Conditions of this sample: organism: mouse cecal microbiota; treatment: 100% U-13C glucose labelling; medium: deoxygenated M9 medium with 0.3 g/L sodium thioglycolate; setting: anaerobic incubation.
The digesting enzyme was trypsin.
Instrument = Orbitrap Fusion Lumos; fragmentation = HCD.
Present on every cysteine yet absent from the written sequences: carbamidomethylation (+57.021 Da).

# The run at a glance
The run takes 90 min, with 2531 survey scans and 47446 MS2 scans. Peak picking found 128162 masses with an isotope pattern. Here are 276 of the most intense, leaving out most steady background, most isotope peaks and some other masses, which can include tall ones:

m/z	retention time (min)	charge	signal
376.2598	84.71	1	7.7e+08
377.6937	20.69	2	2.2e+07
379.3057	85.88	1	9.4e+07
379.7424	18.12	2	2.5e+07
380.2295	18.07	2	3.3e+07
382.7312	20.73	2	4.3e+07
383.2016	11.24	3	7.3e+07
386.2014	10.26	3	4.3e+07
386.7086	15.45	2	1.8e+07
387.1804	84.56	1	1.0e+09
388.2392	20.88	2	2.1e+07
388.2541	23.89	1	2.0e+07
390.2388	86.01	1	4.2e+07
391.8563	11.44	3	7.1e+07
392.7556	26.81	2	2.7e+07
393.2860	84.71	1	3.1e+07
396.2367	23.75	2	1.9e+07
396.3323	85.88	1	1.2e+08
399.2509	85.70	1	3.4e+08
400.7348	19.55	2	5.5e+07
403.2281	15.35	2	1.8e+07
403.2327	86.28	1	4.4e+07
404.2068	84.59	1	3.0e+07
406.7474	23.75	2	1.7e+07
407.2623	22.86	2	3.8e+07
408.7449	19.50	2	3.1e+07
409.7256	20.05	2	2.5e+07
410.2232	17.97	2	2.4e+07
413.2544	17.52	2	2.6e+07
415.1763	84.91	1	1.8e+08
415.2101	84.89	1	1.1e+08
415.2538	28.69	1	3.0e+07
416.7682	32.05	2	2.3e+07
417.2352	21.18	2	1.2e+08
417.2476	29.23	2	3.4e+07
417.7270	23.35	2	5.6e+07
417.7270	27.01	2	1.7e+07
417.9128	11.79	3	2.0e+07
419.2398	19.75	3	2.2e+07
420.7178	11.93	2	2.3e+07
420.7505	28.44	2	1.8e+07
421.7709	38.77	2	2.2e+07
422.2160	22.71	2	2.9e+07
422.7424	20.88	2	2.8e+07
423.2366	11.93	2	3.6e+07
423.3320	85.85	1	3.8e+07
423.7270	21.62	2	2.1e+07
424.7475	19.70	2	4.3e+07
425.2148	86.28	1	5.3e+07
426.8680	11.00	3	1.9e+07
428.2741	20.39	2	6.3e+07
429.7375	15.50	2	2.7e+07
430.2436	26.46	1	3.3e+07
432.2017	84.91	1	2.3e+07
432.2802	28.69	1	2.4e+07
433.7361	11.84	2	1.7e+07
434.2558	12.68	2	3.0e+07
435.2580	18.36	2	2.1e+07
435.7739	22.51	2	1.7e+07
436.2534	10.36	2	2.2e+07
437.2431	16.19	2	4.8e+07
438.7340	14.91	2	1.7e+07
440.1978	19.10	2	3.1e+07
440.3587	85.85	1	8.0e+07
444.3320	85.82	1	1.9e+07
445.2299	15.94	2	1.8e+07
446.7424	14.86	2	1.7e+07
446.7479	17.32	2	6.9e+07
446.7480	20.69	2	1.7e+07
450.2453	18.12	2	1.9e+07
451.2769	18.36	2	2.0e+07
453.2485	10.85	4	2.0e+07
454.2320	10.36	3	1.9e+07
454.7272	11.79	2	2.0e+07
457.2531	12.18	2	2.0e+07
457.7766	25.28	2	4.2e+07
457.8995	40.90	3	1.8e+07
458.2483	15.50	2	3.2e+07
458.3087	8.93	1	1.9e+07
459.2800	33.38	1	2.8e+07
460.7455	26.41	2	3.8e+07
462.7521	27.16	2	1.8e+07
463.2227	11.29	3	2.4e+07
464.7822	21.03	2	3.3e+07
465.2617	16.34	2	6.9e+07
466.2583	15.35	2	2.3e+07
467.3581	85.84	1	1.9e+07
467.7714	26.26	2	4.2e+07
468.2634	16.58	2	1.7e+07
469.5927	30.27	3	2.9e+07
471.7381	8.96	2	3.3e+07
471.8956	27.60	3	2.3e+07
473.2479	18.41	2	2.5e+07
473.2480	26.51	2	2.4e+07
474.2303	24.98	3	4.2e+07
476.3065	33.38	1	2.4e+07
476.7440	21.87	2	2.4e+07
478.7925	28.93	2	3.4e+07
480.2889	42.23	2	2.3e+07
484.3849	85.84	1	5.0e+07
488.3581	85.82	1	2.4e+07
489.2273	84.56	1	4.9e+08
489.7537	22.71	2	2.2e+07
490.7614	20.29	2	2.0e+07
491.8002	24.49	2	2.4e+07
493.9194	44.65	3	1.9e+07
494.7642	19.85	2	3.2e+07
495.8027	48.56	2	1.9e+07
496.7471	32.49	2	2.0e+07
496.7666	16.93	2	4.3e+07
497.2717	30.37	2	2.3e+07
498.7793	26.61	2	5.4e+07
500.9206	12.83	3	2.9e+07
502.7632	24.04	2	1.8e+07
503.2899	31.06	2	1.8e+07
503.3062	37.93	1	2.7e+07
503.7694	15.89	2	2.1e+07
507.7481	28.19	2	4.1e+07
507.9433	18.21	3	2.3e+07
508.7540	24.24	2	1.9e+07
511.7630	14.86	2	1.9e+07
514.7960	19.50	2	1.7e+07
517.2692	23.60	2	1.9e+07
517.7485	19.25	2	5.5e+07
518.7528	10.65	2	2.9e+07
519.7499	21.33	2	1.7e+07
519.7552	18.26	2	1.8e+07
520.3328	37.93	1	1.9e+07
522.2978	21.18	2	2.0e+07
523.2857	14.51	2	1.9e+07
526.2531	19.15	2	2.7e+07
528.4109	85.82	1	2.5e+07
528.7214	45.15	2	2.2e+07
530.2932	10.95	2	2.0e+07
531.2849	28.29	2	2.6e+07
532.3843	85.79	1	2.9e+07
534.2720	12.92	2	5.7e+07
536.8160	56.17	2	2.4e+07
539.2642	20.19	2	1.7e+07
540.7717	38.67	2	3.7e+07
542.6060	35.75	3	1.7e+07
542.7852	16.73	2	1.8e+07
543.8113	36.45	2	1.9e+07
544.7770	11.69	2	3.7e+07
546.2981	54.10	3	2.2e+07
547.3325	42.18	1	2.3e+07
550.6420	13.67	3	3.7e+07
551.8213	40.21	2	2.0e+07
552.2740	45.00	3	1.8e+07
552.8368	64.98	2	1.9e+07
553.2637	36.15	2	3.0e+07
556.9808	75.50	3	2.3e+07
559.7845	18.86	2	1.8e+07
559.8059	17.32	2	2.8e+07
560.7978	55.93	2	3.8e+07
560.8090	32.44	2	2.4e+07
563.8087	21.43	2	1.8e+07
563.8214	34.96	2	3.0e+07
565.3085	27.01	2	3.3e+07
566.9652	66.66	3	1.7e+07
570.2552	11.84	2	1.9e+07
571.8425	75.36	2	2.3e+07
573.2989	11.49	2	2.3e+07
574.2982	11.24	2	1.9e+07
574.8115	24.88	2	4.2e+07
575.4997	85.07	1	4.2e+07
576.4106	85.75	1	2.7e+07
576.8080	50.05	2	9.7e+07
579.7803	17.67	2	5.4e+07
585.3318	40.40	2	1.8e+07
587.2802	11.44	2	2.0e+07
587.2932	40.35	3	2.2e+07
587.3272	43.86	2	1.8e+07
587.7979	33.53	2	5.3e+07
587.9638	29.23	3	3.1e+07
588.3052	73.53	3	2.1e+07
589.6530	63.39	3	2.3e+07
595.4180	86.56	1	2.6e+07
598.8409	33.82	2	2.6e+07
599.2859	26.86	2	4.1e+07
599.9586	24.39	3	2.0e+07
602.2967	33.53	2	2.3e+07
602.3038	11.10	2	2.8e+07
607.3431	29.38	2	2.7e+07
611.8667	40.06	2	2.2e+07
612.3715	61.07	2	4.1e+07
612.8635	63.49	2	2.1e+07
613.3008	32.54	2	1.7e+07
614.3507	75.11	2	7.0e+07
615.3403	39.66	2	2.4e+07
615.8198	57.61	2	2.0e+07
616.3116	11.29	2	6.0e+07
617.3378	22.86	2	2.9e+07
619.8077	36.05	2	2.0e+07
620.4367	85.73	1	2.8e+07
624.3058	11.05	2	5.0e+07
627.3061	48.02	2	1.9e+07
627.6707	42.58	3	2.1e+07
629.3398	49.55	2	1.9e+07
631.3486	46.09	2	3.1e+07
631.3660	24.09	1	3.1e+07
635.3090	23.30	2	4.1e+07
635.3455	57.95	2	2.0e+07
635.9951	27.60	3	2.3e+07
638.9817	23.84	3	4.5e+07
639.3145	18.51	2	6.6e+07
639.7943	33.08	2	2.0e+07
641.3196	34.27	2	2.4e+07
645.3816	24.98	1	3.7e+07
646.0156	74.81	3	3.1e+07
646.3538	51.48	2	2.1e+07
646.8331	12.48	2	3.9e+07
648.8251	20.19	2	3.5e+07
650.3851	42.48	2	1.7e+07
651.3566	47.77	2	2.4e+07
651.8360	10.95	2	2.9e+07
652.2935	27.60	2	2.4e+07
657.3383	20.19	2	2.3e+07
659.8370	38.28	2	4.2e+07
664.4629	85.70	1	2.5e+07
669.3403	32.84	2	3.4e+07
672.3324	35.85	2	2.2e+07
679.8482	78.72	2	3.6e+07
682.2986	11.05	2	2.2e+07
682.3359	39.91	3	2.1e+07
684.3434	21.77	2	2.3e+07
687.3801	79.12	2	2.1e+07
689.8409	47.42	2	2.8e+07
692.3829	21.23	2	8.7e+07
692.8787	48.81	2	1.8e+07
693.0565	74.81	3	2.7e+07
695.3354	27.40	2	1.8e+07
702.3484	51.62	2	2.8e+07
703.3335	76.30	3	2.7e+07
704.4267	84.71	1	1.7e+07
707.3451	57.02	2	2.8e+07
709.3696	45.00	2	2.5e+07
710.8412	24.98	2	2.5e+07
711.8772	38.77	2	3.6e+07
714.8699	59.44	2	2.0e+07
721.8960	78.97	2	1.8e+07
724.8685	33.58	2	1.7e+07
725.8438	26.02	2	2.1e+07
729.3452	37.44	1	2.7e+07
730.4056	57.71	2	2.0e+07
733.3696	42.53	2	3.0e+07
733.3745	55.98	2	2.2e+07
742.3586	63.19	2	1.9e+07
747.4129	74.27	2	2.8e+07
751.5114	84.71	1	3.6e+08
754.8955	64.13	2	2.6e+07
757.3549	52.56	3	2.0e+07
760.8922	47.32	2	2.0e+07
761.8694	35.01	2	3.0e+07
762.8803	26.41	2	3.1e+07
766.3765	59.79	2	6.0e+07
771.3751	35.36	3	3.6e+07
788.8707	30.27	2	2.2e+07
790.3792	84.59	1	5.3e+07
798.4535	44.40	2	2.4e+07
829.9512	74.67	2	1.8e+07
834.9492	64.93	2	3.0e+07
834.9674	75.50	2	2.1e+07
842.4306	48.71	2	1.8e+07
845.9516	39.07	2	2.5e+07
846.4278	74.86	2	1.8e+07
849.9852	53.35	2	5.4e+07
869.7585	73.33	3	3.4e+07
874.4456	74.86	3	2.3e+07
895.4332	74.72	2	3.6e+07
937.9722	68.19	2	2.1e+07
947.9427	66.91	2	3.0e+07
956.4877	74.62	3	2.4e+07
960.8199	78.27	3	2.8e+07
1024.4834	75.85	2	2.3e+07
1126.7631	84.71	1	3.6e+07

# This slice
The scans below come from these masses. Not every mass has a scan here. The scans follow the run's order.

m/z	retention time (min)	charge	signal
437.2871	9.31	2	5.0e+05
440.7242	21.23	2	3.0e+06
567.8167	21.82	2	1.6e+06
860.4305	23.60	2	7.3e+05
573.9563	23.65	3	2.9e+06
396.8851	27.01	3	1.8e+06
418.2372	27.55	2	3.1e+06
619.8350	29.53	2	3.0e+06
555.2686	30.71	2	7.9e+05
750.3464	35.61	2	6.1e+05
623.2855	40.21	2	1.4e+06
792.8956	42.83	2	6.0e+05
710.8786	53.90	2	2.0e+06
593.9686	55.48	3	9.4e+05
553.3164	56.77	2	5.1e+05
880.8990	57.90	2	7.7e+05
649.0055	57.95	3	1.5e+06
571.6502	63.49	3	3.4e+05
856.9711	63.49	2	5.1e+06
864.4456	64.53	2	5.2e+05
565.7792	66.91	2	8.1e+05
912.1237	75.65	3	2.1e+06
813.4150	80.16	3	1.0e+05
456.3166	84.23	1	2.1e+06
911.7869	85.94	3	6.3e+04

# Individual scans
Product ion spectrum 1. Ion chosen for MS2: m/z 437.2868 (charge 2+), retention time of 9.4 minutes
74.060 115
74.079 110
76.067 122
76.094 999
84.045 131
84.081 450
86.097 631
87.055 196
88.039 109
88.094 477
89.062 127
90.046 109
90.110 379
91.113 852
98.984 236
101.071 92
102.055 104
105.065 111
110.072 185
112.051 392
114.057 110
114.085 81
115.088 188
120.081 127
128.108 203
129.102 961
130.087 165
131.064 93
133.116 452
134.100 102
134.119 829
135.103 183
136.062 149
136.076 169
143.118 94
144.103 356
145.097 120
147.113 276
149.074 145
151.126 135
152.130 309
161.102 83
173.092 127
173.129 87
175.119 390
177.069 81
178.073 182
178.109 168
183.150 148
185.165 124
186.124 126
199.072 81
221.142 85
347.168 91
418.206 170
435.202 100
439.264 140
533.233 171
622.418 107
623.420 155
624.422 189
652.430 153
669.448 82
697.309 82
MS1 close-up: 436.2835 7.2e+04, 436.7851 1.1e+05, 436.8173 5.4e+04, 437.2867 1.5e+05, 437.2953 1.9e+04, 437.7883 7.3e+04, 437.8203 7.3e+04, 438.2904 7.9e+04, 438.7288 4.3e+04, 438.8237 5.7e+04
Peak labels: no ion series assigned
Match: none found

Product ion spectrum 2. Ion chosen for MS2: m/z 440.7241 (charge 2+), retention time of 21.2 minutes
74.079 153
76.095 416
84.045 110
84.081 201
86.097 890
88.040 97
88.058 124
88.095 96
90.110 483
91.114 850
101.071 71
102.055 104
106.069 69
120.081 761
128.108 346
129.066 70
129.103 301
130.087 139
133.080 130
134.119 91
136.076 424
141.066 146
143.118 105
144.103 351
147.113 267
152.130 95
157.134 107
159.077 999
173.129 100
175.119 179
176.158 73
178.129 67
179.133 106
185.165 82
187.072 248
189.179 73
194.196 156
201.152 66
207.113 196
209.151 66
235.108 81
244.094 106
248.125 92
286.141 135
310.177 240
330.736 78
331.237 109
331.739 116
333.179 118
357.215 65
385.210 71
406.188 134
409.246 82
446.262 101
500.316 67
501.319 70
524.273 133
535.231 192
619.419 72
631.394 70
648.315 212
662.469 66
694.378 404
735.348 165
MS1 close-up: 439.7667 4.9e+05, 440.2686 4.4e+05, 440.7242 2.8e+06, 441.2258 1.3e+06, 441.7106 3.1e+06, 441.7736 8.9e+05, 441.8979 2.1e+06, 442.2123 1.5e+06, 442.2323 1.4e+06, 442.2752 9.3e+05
Peak labels:
* 147.11 = y1
* 310.18 = y2
* 409.25 = y3
* 524.27 = y4
* 694.38 = y6
* 187.07 = b2
* 244.09 = b3
* 129.10 = y1-H2O
* 130.09 = y1-NH3
* 88.04 = a1
* 159.08 = a2
* 286.14 = internal GLD
* 385.21 = internal GLDV
* 84.08 = immonium K-NH3
* 86.10 = immonium L/I
* 136.08 = immonium Y
Match: DAGLDVYK
Match probability: 99%

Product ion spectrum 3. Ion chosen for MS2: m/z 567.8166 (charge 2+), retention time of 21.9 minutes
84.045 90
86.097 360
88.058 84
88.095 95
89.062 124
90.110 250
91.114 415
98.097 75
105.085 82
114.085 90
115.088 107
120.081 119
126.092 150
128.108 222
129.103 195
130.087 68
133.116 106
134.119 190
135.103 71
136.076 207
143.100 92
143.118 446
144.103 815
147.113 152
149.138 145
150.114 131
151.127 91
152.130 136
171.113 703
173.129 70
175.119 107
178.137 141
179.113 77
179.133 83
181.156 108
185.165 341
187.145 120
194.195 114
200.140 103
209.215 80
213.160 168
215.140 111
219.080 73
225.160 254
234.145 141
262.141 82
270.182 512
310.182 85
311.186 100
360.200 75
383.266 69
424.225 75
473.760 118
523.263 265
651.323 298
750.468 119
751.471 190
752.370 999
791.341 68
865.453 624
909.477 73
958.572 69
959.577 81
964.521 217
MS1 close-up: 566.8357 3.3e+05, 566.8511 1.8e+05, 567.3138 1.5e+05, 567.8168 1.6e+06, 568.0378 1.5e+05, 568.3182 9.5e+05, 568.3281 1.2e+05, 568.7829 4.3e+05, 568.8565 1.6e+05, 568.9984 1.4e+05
Peak labels:
* 175.12 = y1
* 360.20 = y3
* 523.26 = y4
* 651.32 = y5
* 752.37 = y6
* 865.45 = y7
* 964.52 = y8
* 171.11 = b2
* 270.18 = b3
* 383.27 = b4
* 424.23 = y7-H2O²⁺
* 473.76 = y8-H2O²⁺
* 143.12 = a2
* 185.17 = internal VL-CO
* 187.15 = internal LT-CO
* 213.16 = internal VL
* 215.14 = internal LT
* 84.05 = immonium Q-NH3
* 86.10 = immonium L/I
* 136.08 = immonium Y
Match: VAVLTQYNAR
Match probability: 90%
Alternative assignments: VAVITQYNAR (prob. 10%)
Mass alone cannot separate the I and L versions.

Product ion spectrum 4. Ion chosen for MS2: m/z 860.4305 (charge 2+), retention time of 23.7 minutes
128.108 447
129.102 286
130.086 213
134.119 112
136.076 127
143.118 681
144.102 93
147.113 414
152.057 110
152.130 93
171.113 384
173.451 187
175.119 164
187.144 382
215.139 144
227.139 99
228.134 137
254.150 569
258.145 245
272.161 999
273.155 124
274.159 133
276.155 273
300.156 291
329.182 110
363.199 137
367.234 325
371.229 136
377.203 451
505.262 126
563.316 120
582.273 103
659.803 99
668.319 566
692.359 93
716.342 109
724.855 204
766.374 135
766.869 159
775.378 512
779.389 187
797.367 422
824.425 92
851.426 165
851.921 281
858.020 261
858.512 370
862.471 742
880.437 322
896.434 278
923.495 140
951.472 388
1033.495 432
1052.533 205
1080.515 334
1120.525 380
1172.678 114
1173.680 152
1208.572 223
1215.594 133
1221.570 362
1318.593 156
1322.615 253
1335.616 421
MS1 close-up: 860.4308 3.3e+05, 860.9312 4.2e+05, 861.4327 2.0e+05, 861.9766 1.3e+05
Peak labels:
* 147.11 = y1
* 276.16 = y2
* 377.20 = y3
* 505.26 = y4
* 668.32 = y5
* 797.37 = y6
* 896.43 = y7
* 1033.50 = y8
* 1120.53 = y9
* 1221.57 = y10
* 1335.62 = y11
* 724.86 = y12²⁺
* 775.38 = y13²⁺
* 171.11 = b2
* 272.16 = b3
* 824.43 = b8
* 923.50 = b9
* 1052.53 = b10
* 1215.59 = b11
* 129.10 = y1-H2O
* 130.09 = y1-NH3
* 258.15 = y2-H2O
* 1318.59 = y11-NH3
* 659.80 = y11-NH3²⁺
* 716.34 = y12-NH3²⁺
* 766.37 = y13-H2O²⁺
* 766.87 = y13-NH3²⁺
* 254.15 = b3-H2O
* 367.23 = b4-H2O
* 143.12 = a2
* 851.43 = parent-H2O²⁺
* 851.92 = parent-NH3²⁺
* 187.14 = internal IT-CO
* 215.14 = internal IT
* 228.13 = internal IN
* 329.18 = internal TIN
* 136.08 = immonium Y
Match: GITINTSHVEYQTEK
Match probability: 99%

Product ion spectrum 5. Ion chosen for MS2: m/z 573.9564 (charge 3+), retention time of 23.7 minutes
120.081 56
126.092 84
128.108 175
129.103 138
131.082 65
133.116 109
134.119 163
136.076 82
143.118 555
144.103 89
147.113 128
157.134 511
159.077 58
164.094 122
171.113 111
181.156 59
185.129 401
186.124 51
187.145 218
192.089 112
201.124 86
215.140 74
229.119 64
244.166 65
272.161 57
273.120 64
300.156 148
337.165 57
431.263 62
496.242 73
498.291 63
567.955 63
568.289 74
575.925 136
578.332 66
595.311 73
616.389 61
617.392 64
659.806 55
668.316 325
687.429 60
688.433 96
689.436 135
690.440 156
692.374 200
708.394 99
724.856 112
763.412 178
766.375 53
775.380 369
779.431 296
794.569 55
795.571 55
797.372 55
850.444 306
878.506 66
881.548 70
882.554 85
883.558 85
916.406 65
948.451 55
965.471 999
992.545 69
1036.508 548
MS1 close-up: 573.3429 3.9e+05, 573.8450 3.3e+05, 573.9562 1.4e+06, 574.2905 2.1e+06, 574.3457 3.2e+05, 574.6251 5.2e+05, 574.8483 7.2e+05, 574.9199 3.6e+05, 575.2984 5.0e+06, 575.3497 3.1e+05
The same neutral mass as scan 4, at another charge and at about the same time. Shared peaks include scan 4's b2, b3, y1, y6, y12²⁺ and y13²⁺.
Peak labels:
* 147.11 = y1
* 797.37 = y6
* 724.86 = y12²⁺
* 775.38 = y13²⁺
* 171.11 = b2
* 272.16 = b3
* 129.10 = y1-H2O
* 659.81 = y11-NH3²⁺
* 766.38 = y13-H2O²⁺
* 143.12 = a2
* 244.17 = a3
* 567.96 = parent-H2O³⁺
* 136.08 = immonium Y
* 568.29 = parent-H2O³⁺ M+1
Match: GITINTSHVEYQTEK
Match probability: 90%

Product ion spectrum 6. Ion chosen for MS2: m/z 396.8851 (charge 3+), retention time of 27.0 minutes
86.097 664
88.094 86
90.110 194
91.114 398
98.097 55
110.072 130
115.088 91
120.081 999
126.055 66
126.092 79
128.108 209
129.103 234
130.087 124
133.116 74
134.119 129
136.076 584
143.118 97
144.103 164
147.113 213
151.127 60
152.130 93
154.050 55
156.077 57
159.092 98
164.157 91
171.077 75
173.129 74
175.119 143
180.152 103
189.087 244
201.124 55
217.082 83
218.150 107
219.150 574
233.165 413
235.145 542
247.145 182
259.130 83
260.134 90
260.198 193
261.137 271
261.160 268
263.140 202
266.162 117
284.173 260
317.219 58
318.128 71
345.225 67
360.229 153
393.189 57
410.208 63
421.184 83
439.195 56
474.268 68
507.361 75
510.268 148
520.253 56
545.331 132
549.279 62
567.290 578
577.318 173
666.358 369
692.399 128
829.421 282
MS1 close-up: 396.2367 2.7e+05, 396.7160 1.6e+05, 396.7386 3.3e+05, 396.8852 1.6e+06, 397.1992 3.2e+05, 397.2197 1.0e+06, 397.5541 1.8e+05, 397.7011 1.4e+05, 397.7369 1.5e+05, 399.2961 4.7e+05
Peak labels: no ion series assigned
Match: none found

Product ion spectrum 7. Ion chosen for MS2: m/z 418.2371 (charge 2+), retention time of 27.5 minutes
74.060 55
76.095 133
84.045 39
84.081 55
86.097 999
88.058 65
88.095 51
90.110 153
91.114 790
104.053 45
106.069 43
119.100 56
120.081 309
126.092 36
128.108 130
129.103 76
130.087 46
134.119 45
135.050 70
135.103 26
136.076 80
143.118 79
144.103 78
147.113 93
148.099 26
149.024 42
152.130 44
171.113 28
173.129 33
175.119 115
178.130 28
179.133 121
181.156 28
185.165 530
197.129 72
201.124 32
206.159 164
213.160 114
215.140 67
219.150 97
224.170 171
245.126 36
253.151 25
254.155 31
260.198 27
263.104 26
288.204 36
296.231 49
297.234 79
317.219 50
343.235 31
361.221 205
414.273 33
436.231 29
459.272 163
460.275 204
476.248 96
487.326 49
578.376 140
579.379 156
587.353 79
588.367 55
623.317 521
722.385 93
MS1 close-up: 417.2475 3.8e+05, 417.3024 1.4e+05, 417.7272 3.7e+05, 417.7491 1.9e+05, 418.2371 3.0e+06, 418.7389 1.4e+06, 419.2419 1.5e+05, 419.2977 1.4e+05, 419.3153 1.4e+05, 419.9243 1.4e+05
Peak labels:
* 175.12 = y1
* 361.22 = y3
* 476.25 = y4
* 623.32 = y5
* 722.39 = y6
* 213.16 = b2
* 245.13 = y2-NH3
* 185.17 = a2
* 263.10 = internal FD
* 86.10 = immonium L/I
* 120.08 = immonium F
Match: IVFDVSR
Match probability: 95%

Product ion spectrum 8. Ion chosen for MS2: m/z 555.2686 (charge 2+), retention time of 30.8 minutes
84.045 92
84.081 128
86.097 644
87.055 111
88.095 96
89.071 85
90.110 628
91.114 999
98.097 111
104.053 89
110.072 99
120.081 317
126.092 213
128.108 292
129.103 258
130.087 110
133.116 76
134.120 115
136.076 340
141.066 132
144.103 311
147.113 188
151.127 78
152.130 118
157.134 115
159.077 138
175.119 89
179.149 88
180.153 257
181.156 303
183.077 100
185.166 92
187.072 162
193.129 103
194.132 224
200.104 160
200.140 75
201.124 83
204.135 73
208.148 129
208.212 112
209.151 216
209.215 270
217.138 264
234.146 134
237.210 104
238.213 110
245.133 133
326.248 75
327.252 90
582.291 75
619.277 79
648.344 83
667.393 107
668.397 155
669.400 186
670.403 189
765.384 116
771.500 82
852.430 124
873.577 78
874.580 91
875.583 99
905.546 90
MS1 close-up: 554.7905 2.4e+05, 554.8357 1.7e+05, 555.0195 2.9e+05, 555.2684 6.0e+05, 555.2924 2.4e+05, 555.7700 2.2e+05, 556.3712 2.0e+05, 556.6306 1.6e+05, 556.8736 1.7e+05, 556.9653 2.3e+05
Peak labels:
* 147.11 = y1
* 648.34 = y5
* 852.43 = y7
* 187.07 = b2
* 129.10 = y1-H2O
* 130.09 = y1-NH3
* 159.08 = a2
* 84.05 = immonium E-H2O
* 84.08 = immonium K-NH3
* 86.10 = immonium L/I
* 104.05 = immonium M
* 120.08 = immonium F
Match: ADAGFEIMQK
Match probability: 90%

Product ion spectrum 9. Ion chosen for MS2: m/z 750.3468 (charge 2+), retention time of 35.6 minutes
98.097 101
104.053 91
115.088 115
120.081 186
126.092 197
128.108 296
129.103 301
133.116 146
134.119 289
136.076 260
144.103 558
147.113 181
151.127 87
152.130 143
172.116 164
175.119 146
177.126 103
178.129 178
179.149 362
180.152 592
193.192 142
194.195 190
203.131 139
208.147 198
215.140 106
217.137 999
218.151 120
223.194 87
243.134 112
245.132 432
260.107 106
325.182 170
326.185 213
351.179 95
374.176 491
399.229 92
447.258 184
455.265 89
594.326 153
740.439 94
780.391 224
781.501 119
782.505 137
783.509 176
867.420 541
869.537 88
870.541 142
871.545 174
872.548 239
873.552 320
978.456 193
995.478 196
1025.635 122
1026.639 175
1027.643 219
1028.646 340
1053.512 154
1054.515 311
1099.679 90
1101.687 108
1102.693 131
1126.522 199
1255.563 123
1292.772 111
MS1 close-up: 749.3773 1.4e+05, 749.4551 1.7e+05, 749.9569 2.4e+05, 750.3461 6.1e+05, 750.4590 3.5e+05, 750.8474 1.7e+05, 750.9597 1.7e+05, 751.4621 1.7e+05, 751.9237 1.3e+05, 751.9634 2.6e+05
Peak labels:
* 147.11 = y1
* 218.15 = y2
* 447.26 = y4
* 594.33 = y5
* 780.39 = y7
* 1255.56 = y11
* 245.13 = b2
* 129.10 = y1-H2O
* 217.14 = a2
* 104.05 = immonium M
* 120.08 = immonium F
Match: MLDMQTGEFTQAK
Match probability: 99%

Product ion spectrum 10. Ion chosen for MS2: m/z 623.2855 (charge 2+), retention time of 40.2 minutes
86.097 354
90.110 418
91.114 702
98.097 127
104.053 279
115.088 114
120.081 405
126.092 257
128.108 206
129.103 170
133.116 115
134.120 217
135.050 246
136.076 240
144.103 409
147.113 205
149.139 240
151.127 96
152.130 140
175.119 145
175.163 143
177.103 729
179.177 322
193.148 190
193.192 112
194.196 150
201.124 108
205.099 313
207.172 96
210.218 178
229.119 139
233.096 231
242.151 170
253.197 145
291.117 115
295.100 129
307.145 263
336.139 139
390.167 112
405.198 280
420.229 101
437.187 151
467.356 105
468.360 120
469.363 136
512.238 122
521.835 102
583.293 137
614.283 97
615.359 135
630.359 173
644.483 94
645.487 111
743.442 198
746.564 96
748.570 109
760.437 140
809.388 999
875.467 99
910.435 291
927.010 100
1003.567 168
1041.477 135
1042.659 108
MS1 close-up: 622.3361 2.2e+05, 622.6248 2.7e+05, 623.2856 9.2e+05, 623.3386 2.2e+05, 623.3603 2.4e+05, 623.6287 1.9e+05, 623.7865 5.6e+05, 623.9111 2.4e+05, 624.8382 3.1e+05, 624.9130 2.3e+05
Peak labels:
* 147.11 = y1
* 307.15 = y2
* 420.23 = y3
* 583.29 = y4
* 809.39 = y6
* 405.20 = y6²⁺
* 910.44 = y7
* 1041.48 = y8
* 205.10 = b2
* 336.14 = b3
* 437.19 = b4
* 129.10 = y1-H2O
* 512.24 = y8-H2O²⁺
* 177.10 = a2
* 614.28 = parent-H2O²⁺
* 390.17 = internal PEY
* 86.10 = immonium L/I
* 104.05 = immonium M
* 120.08 = immonium F
* 136.08 = immonium Y
Match: GFMTPEYICK
Match probability: 99%

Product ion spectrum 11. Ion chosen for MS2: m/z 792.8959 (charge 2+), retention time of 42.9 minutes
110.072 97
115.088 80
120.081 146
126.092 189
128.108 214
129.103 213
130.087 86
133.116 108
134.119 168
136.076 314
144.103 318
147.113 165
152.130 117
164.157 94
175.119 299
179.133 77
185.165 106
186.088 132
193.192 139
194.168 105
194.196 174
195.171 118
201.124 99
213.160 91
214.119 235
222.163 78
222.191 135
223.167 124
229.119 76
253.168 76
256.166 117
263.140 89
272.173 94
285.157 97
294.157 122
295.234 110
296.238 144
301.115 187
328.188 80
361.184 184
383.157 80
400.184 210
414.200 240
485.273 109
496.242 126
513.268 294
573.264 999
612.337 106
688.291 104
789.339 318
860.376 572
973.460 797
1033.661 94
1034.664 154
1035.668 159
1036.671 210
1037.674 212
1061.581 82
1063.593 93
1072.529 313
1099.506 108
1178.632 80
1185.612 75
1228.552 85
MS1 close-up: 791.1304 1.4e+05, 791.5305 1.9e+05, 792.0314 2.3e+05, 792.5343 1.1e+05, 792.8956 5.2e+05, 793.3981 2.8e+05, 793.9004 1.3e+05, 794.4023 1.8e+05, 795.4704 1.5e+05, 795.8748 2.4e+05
Peak labels:
* 175.12 = y1
* 361.18 = y3
* 573.26 = y5
* 688.29 = y6
* 789.34 = y7
* 860.38 = y8
* 973.46 = y9
* 1072.53 = y10
* 1185.61 = y11
* 214.12 = b2
* 285.16 = b3
* 400.18 = b4
* 513.27 = b5
* 612.34 = b6
* 383.16 = b4-NH3
* 496.24 = b5-NH3
* 485.27 = a5
* 185.17 = internal LV-CO
* 186.09 = internal NA
* 201.12 = internal DL-CO
* 213.16 = internal LV
* 229.12 = internal DL
* 301.12 = internal NAD
* 328.19 = internal DLV
* 414.20 = internal NADL
Match: VNADLVLATDPDADR
Match probability: 99%

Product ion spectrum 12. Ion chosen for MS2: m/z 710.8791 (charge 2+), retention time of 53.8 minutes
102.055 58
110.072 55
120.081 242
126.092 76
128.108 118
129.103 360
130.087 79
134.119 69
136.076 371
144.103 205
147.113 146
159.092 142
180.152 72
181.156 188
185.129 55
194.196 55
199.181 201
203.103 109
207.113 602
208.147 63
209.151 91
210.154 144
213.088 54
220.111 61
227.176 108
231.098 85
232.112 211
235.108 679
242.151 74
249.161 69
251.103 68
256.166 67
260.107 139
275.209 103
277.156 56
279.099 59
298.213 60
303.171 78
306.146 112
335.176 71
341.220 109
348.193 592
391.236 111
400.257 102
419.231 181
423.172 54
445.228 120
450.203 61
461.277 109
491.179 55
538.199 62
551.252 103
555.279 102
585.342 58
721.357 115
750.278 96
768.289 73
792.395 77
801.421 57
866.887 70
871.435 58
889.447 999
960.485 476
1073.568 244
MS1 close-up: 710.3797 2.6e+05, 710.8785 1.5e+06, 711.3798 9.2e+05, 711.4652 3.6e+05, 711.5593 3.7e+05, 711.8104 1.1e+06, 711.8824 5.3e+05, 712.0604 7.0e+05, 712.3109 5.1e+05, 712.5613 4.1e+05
Peak labels:
* 147.11 = y1
* 335.18 = y3
* 450.20 = y4
* 551.25 = y5
* 721.36 = y7
* 792.40 = y8
* 889.45 = y9
* 445.23 = y9²⁺
* 960.49 = y10
* 1073.57 = y11
* 235.11 = b2
* 348.19 = b3
* 461.28 = b4
* 129.10 = y1-H2O
* 130.09 = y1-NH3
* 871.44 = y9-H2O
* 207.11 = a2
* 185.13 = internal LA
* 199.18 = internal IL-CO
* 227.18 = internal IL
* 242.15 = internal AGL
* 249.16 = internal YI-CO
* 277.16 = internal YI
* 298.21 = internal ILA
* 555.28 = internal PAGLTD
* 136.08 = immonium Y
Match: AYILAPAGLTDGMK
Match probability: 99%

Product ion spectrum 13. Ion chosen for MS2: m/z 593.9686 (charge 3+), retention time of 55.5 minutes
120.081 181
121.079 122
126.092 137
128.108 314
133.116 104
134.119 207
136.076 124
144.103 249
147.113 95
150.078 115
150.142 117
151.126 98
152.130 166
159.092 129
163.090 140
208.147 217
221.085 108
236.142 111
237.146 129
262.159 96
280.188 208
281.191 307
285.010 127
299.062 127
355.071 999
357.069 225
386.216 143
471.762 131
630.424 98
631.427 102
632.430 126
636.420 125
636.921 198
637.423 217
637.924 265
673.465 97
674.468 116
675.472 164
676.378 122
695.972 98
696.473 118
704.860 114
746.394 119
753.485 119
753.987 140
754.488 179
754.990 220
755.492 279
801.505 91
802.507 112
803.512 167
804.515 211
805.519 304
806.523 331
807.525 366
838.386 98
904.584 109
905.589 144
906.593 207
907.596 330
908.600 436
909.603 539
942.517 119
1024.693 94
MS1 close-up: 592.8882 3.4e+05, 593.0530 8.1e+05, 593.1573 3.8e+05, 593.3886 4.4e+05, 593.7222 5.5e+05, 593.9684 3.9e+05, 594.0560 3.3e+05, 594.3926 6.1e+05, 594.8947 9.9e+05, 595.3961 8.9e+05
Peak labels:
* 147.11 = y1
* 746.39 = y6
* 942.52 = y8
* 471.76 = y8²⁺
* 838.39 = b8
* 159.09 = immonium W
Match: AGWDTHGLPVELEVEK
Match probability: 40%
Alternative assignments: AGWDTHGLPVEIEVEK (prob. 15%); anything else (prob. 45%)
Mass alone cannot separate the I and L versions.

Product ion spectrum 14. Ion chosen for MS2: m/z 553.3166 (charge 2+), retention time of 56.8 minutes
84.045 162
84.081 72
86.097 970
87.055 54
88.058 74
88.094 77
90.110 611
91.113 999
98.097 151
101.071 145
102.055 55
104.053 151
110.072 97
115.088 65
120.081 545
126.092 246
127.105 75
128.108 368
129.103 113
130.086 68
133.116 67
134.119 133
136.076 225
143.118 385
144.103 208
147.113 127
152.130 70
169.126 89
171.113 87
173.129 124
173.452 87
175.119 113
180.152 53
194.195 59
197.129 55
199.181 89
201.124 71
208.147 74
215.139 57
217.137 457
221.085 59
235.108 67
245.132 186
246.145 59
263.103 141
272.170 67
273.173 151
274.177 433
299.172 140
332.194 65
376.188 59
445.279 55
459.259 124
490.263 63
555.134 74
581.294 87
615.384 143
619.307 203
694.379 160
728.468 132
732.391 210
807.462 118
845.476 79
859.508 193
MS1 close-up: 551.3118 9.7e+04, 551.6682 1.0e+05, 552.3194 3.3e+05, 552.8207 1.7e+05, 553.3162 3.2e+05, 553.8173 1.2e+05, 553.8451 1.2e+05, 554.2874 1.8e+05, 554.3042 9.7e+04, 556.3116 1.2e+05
Peak labels:
* 147.11 = y1
* 581.29 = y5
* 694.38 = y6
* 807.46 = y7
* 171.11 = b2
* 299.17 = b3
* 129.10 = y1-H2O
* 130.09 = y1-NH3
* 201.12 = y2-NH3
* 459.26 = y8-H2O²⁺
* 143.12 = a2
* 84.05 = immonium Q-NH3
* 84.08 = immonium K-NH3
* 86.10 = immonium L/I
* 101.07 = immonium Q
* 120.08 = immonium F
Match: GIQILTDFAK
Match probability: 99%

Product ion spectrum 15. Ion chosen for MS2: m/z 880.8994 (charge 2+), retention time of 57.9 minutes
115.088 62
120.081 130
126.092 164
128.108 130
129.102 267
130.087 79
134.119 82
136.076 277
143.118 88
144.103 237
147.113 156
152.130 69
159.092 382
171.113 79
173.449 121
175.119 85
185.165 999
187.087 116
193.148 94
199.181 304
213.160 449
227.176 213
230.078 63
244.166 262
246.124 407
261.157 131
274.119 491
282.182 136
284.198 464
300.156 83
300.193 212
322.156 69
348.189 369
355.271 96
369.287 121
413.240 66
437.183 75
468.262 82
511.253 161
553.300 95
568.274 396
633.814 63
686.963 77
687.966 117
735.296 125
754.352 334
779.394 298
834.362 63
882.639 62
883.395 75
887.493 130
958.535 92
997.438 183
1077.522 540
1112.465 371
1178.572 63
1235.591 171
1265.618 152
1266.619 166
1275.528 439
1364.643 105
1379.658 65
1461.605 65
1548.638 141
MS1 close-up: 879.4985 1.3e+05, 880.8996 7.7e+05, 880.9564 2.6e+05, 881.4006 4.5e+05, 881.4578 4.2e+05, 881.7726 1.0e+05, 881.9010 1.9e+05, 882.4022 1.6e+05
Peak labels:
* 147.11 = y1
* 261.16 = y2
* 348.19 = y3
* 511.25 = y4
* 568.27 = y5
* 754.35 = y6
* 883.40 = y7
* 997.44 = y8
* 1112.47 = y9
* 1275.53 = y10
* 1461.61 = y11
* 1548.64 = y12
* 213.16 = b2
* 300.19 = b3
* 129.10 = y1-H2O
* 130.09 = y1-NH3
* 282.18 = b3-H2O
* 468.26 = b4-H2O
* 185.17 = a2
* 230.08 = internal DN
* 246.12 = internal SW-CO
* 274.12 = internal SW
* 437.18 = internal SWY
* 136.08 = immonium Y
* 159.09 = immonium W
Match: IVSWYDNEWGYSNK
Match probability: 99%

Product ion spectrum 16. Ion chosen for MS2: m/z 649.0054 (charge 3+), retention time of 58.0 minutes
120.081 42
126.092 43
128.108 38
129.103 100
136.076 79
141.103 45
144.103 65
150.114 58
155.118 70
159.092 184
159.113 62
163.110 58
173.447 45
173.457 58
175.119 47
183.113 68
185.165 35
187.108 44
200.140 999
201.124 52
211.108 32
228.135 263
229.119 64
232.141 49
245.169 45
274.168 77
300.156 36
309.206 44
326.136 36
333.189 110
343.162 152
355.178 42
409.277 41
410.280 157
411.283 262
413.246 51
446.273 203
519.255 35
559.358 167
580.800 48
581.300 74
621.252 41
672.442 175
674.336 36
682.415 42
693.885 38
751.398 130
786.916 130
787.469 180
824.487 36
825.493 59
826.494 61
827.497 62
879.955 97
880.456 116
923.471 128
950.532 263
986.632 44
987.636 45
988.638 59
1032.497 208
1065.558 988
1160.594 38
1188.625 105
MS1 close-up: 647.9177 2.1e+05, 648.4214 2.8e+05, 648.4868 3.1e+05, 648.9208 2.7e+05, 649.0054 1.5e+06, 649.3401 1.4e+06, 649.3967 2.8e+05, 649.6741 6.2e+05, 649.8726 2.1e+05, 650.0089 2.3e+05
Peak labels:
* 175.12 = y1
* 519.26 = y4
* 1032.50 = y9
* 1160.59 = y10
* 580.80 = y10²⁺
* 693.89 = y12²⁺
* 751.40 = y13²⁺
* 786.92 = y14²⁺
* 879.96 = y15²⁺
* 923.47 = y16²⁺
* 187.11 = b2
* 355.18 = b3-H2O
* 159.11 = a2
* 159.09 = immonium W
* 880.46 = y15²⁺ M+1
Match: VSWADIIKPDSTINTER
Match probability: 99%

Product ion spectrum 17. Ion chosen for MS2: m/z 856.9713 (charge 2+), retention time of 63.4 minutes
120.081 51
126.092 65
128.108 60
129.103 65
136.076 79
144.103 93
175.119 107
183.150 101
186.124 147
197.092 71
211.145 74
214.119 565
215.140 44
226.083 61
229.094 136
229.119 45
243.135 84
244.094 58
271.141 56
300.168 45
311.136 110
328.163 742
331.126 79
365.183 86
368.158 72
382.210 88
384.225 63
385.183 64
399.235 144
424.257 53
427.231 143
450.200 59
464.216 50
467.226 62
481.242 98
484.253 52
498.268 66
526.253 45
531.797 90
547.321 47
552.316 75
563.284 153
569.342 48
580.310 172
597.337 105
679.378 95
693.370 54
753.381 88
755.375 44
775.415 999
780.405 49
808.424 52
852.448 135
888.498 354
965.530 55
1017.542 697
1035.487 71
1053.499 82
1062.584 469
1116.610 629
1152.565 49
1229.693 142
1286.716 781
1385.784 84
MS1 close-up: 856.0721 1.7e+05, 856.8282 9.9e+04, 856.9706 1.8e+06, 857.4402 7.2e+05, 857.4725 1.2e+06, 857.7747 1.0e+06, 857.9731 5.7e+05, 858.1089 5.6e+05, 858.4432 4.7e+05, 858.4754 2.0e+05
Peak labels:
* 175.12 = y1
* 547.32 = y5
* 775.42 = y7
* 1116.61 = y10
* 1229.69 = y11
* 1286.72 = y12
* 1385.78 = y13
* 214.12 = b2
* 328.16 = b3
* 427.23 = b4
* 484.25 = b5
* 597.34 = b6
* 197.09 = b2-NH3
* 311.14 = b3-NH3
* 467.23 = b5-NH3
* 580.31 = b6-NH3
* 186.12 = a2
* 300.17 = a3
* 399.24 = a4
* 569.34 = a6
* 215.14 = internal TL
* 229.09 = internal NN
* 229.12 = internal EV
* 243.14 = internal IE
* 271.14 = internal NVG
* 384.23 = internal NVGL
* 385.18 = internal NNVG
Match: VNNVGLIEVPMGTTLR
Match probability: 99%

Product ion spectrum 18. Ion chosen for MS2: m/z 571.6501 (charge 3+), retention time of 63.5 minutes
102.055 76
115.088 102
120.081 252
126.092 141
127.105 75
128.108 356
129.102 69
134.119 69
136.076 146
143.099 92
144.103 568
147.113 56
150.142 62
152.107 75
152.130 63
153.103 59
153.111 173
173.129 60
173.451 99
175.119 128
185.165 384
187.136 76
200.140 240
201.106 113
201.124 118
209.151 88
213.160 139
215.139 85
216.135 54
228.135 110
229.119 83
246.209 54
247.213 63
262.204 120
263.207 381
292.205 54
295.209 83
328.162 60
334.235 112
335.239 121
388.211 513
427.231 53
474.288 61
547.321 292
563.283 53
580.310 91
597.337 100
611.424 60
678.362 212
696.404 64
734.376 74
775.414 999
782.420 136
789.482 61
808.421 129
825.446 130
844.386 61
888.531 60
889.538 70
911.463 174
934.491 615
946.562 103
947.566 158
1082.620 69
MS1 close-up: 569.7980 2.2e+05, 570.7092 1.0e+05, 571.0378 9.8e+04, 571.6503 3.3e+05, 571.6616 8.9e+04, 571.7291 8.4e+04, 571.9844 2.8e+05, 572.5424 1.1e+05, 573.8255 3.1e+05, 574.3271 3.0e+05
Same neutral mass as scan 17, in a different charge state and at about the same time. Shared peaks include scan 17's b3, b4, b6, y1, y5 and y7.
Peak labels:
* 175.12 = y1
* 547.32 = y5
* 678.36 = y6
* 775.41 = y7
* 388.21 = y7²⁺
* 328.16 = b3
* 427.23 = b4
* 597.34 = b6
* 580.31 = b6-NH3
* 102.06 = immonium E
Match: VNNVGLIEVPMGTTLR
Match probability: 90%

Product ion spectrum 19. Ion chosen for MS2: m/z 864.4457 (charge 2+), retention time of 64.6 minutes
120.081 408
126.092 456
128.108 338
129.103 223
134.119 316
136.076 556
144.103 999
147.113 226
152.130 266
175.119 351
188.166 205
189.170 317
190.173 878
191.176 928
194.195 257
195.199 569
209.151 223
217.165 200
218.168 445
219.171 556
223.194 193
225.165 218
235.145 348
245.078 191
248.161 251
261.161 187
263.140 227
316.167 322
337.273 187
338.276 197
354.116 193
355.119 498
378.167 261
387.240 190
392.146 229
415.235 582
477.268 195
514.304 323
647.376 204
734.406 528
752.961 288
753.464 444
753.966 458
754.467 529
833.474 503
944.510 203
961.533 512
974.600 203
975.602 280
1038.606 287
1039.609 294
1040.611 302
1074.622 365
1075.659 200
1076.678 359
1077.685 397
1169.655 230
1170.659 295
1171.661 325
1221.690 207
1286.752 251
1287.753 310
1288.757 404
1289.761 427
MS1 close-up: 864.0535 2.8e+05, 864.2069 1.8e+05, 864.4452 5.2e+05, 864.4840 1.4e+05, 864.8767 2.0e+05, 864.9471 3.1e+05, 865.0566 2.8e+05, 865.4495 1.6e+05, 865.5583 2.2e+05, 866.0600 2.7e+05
Peak labels:
* 147.11 = y1
* 248.16 = y2
* 477.27 = y5
* 647.38 = y7
* 734.41 = y8
* 833.47 = y9
* 961.53 = y10
* 1074.62 = y11
* 1221.69 = y12
* 263.14 = b2
* 378.17 = b3
* 129.10 = y1-H2O
* 944.51 = y10-NH3
* 235.15 = a2
* 392.15 = internal DEF
* 120.08 = immonium F
* 136.08 = immonium Y
Match: VYDEFLQVSGLSAATK
Match probability: 99%

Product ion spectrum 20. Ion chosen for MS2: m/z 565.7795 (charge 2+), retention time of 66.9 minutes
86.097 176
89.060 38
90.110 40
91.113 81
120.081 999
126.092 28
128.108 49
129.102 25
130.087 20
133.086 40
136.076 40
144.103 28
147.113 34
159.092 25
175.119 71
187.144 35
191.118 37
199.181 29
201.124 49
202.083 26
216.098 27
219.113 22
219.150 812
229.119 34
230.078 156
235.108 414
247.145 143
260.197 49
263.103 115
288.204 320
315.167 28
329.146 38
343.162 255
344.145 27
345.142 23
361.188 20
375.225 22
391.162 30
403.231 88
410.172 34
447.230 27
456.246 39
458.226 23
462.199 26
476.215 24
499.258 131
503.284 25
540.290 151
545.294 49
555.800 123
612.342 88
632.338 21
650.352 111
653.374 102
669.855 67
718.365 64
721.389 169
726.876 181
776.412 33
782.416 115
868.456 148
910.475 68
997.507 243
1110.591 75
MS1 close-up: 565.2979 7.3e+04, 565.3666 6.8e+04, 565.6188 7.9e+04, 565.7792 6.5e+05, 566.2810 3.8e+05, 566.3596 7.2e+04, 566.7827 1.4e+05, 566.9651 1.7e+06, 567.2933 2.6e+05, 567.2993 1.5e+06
Peak labels:
* 147.11 = y1
* 260.20 = y2
* 375.23 = y3
* 503.28 = y4
* 650.35 = y5
* 721.39 = y6
* 868.46 = y7
* 263.10 = b2
* 410.17 = b3
* 129.10 = y1-H2O
* 130.09 = y1-NH3
* 632.34 = y5-H2O
* 997.51 = y8-H2O
* 499.26 = y8-H2O²⁺
* 235.11 = a2
* 191.12 = internal FA-CO
* 201.12 = internal DI-CO
* 219.11 = internal FA
* 229.12 = internal DI
* 391.16 = internal FQD
* 462.20 = internal AFQD
* 86.10 = immonium L/I
* 120.08 = immonium F
Match: DFFAFQDIK
Match probability: 99%

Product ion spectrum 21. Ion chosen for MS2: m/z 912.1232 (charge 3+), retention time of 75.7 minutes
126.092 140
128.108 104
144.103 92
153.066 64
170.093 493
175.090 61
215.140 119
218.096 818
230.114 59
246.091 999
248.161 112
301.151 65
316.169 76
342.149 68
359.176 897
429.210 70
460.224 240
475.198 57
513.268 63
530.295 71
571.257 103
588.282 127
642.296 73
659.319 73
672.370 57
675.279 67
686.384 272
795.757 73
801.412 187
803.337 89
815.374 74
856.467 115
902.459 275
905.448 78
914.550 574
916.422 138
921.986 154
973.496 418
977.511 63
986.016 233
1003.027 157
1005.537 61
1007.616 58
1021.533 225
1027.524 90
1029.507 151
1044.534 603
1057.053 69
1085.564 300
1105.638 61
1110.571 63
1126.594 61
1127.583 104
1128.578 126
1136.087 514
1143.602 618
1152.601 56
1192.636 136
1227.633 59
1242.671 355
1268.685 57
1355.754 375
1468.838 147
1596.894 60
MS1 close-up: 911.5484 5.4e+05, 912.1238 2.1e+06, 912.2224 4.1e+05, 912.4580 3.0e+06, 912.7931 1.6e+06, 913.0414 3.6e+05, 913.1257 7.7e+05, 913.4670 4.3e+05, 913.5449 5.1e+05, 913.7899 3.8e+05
Peak labels:
* 246.09 = b2
* 359.18 = b3
* 460.22 = b4
* 588.28 = b6
* 659.32 = b7
* 342.15 = b3-NH3
* 571.26 = b6-NH3
* 642.30 = b7-NH3
* 218.10 = a2
* 230.11 = internal TGA
* 301.15 = internal TGAA
Match: NMITGAAQM[Oxidation]DGAILVVAASDGPMPQTR via the M+3 peak
Match probability: 15%
Alternative assignments: NMITGAAQMDGAILVVAASDGPM[Oxidation]PQTR via the M+3 peak (prob. 5%); anything else (prob. 80%)
The doubt is over which residue is modified.

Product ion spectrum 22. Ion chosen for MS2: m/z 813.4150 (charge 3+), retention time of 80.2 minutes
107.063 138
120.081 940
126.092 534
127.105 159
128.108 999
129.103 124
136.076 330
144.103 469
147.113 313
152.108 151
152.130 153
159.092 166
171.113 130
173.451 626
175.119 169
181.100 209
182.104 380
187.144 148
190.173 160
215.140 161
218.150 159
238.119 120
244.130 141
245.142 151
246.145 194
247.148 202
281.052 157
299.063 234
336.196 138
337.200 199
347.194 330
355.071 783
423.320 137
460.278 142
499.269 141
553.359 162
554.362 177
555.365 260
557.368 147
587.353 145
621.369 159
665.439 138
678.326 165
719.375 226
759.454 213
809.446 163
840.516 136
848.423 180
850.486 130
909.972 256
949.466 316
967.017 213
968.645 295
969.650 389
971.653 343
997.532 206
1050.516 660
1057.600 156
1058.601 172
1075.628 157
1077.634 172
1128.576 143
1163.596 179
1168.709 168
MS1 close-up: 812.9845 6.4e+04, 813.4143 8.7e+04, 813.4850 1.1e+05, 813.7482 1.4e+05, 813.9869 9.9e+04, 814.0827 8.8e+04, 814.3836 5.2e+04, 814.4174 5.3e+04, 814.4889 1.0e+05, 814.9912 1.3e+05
Peak labels:
* 147.11 = y1
* 347.19 = y3
* 460.28 = y4
* 719.38 = y6
* 848.42 = y7
* 949.47 = y8
* 1050.52 = y9
* 1163.60 = y10
* 171.11 = b2
* 997.53 = b11
* 1128.58 = b12
* 129.10 = y1-H2O
* 120.08 = immonium F
Match: VALENAASIAGMFLTTECVIAEK
Match probability: 98%

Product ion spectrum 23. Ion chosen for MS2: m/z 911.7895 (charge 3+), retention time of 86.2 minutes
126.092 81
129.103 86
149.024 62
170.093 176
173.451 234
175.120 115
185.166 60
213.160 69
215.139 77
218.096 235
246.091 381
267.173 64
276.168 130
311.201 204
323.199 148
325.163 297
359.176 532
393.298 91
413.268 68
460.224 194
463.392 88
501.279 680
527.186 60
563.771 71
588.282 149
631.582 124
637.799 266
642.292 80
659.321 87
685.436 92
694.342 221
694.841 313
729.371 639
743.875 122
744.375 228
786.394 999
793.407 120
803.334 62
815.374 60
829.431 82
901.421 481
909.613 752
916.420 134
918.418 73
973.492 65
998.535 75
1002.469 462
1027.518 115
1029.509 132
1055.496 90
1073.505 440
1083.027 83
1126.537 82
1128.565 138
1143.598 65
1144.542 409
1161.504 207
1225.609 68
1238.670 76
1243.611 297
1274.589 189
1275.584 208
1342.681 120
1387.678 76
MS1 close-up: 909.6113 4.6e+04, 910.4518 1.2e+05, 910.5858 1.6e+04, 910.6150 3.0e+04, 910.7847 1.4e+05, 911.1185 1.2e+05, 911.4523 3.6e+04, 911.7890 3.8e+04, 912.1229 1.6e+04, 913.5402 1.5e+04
Peak labels:
* 175.12 = y1
* 276.17 = y2
* 501.28 = y4
* 729.37 = y6
* 786.39 = y7
* 901.42 = y8
* 1002.47 = y9
* 1073.51 = y10
* 1144.54 = y11
* 1243.61 = y12
* 1342.68 = y13
* 246.09 = b2
* 1055.50 = y10-H2O
* 1126.54 = y11-H2O
* 563.77 = y11-H2O²⁺
* 1225.61 = y12-H2O
* 218.10 = a2
* 185.17 = internal IV-CO
* 213.16 = internal IV
Match: NMVTGAAQM[Oxidation]DGAIIVVAATDGPMPQTR via the M+2 peak
Match probability: 90%

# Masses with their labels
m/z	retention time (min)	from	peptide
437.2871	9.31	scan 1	unassigned
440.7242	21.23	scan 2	DAGLDVYK
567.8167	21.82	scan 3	VAVLTQYNAR
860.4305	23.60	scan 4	GITINTSHVEYQTEK
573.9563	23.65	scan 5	GITINTSHVEYQTEK
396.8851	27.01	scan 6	unassigned
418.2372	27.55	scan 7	IVFDVSR
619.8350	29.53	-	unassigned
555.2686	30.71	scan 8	ADAGFEIMQK
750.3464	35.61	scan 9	MLDMQTGEFTQAK
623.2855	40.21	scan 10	GFMTPEYICK
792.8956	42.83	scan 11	VNADLVLATDPDADR
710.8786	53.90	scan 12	AYILAPAGLTDGMK
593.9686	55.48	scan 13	AGWDTHGLPVELEVEK (only a guess)
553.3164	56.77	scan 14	GIQILTDFAK
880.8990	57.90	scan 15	IVSWYDNEWGYSNK
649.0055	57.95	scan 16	VSWADIIKPDSTINTER
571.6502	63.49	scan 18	VNNVGLIEVPMGTTLR
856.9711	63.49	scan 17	VNNVGLIEVPMGTTLR
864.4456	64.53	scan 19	VYDEFLQVSGLSAATK
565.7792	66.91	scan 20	DFFAFQDIK
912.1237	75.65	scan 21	NMITGAAQM[Oxidation]DGAILVVAASDGPMPQTR via the M+3 peak (only a guess)
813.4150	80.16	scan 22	VALENAASIAGMFLTTECVIAEK
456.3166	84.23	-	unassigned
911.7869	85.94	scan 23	NMVTGAAQM[Oxidation]DGAIIVVAATDGPMPQTR via the M+2 peak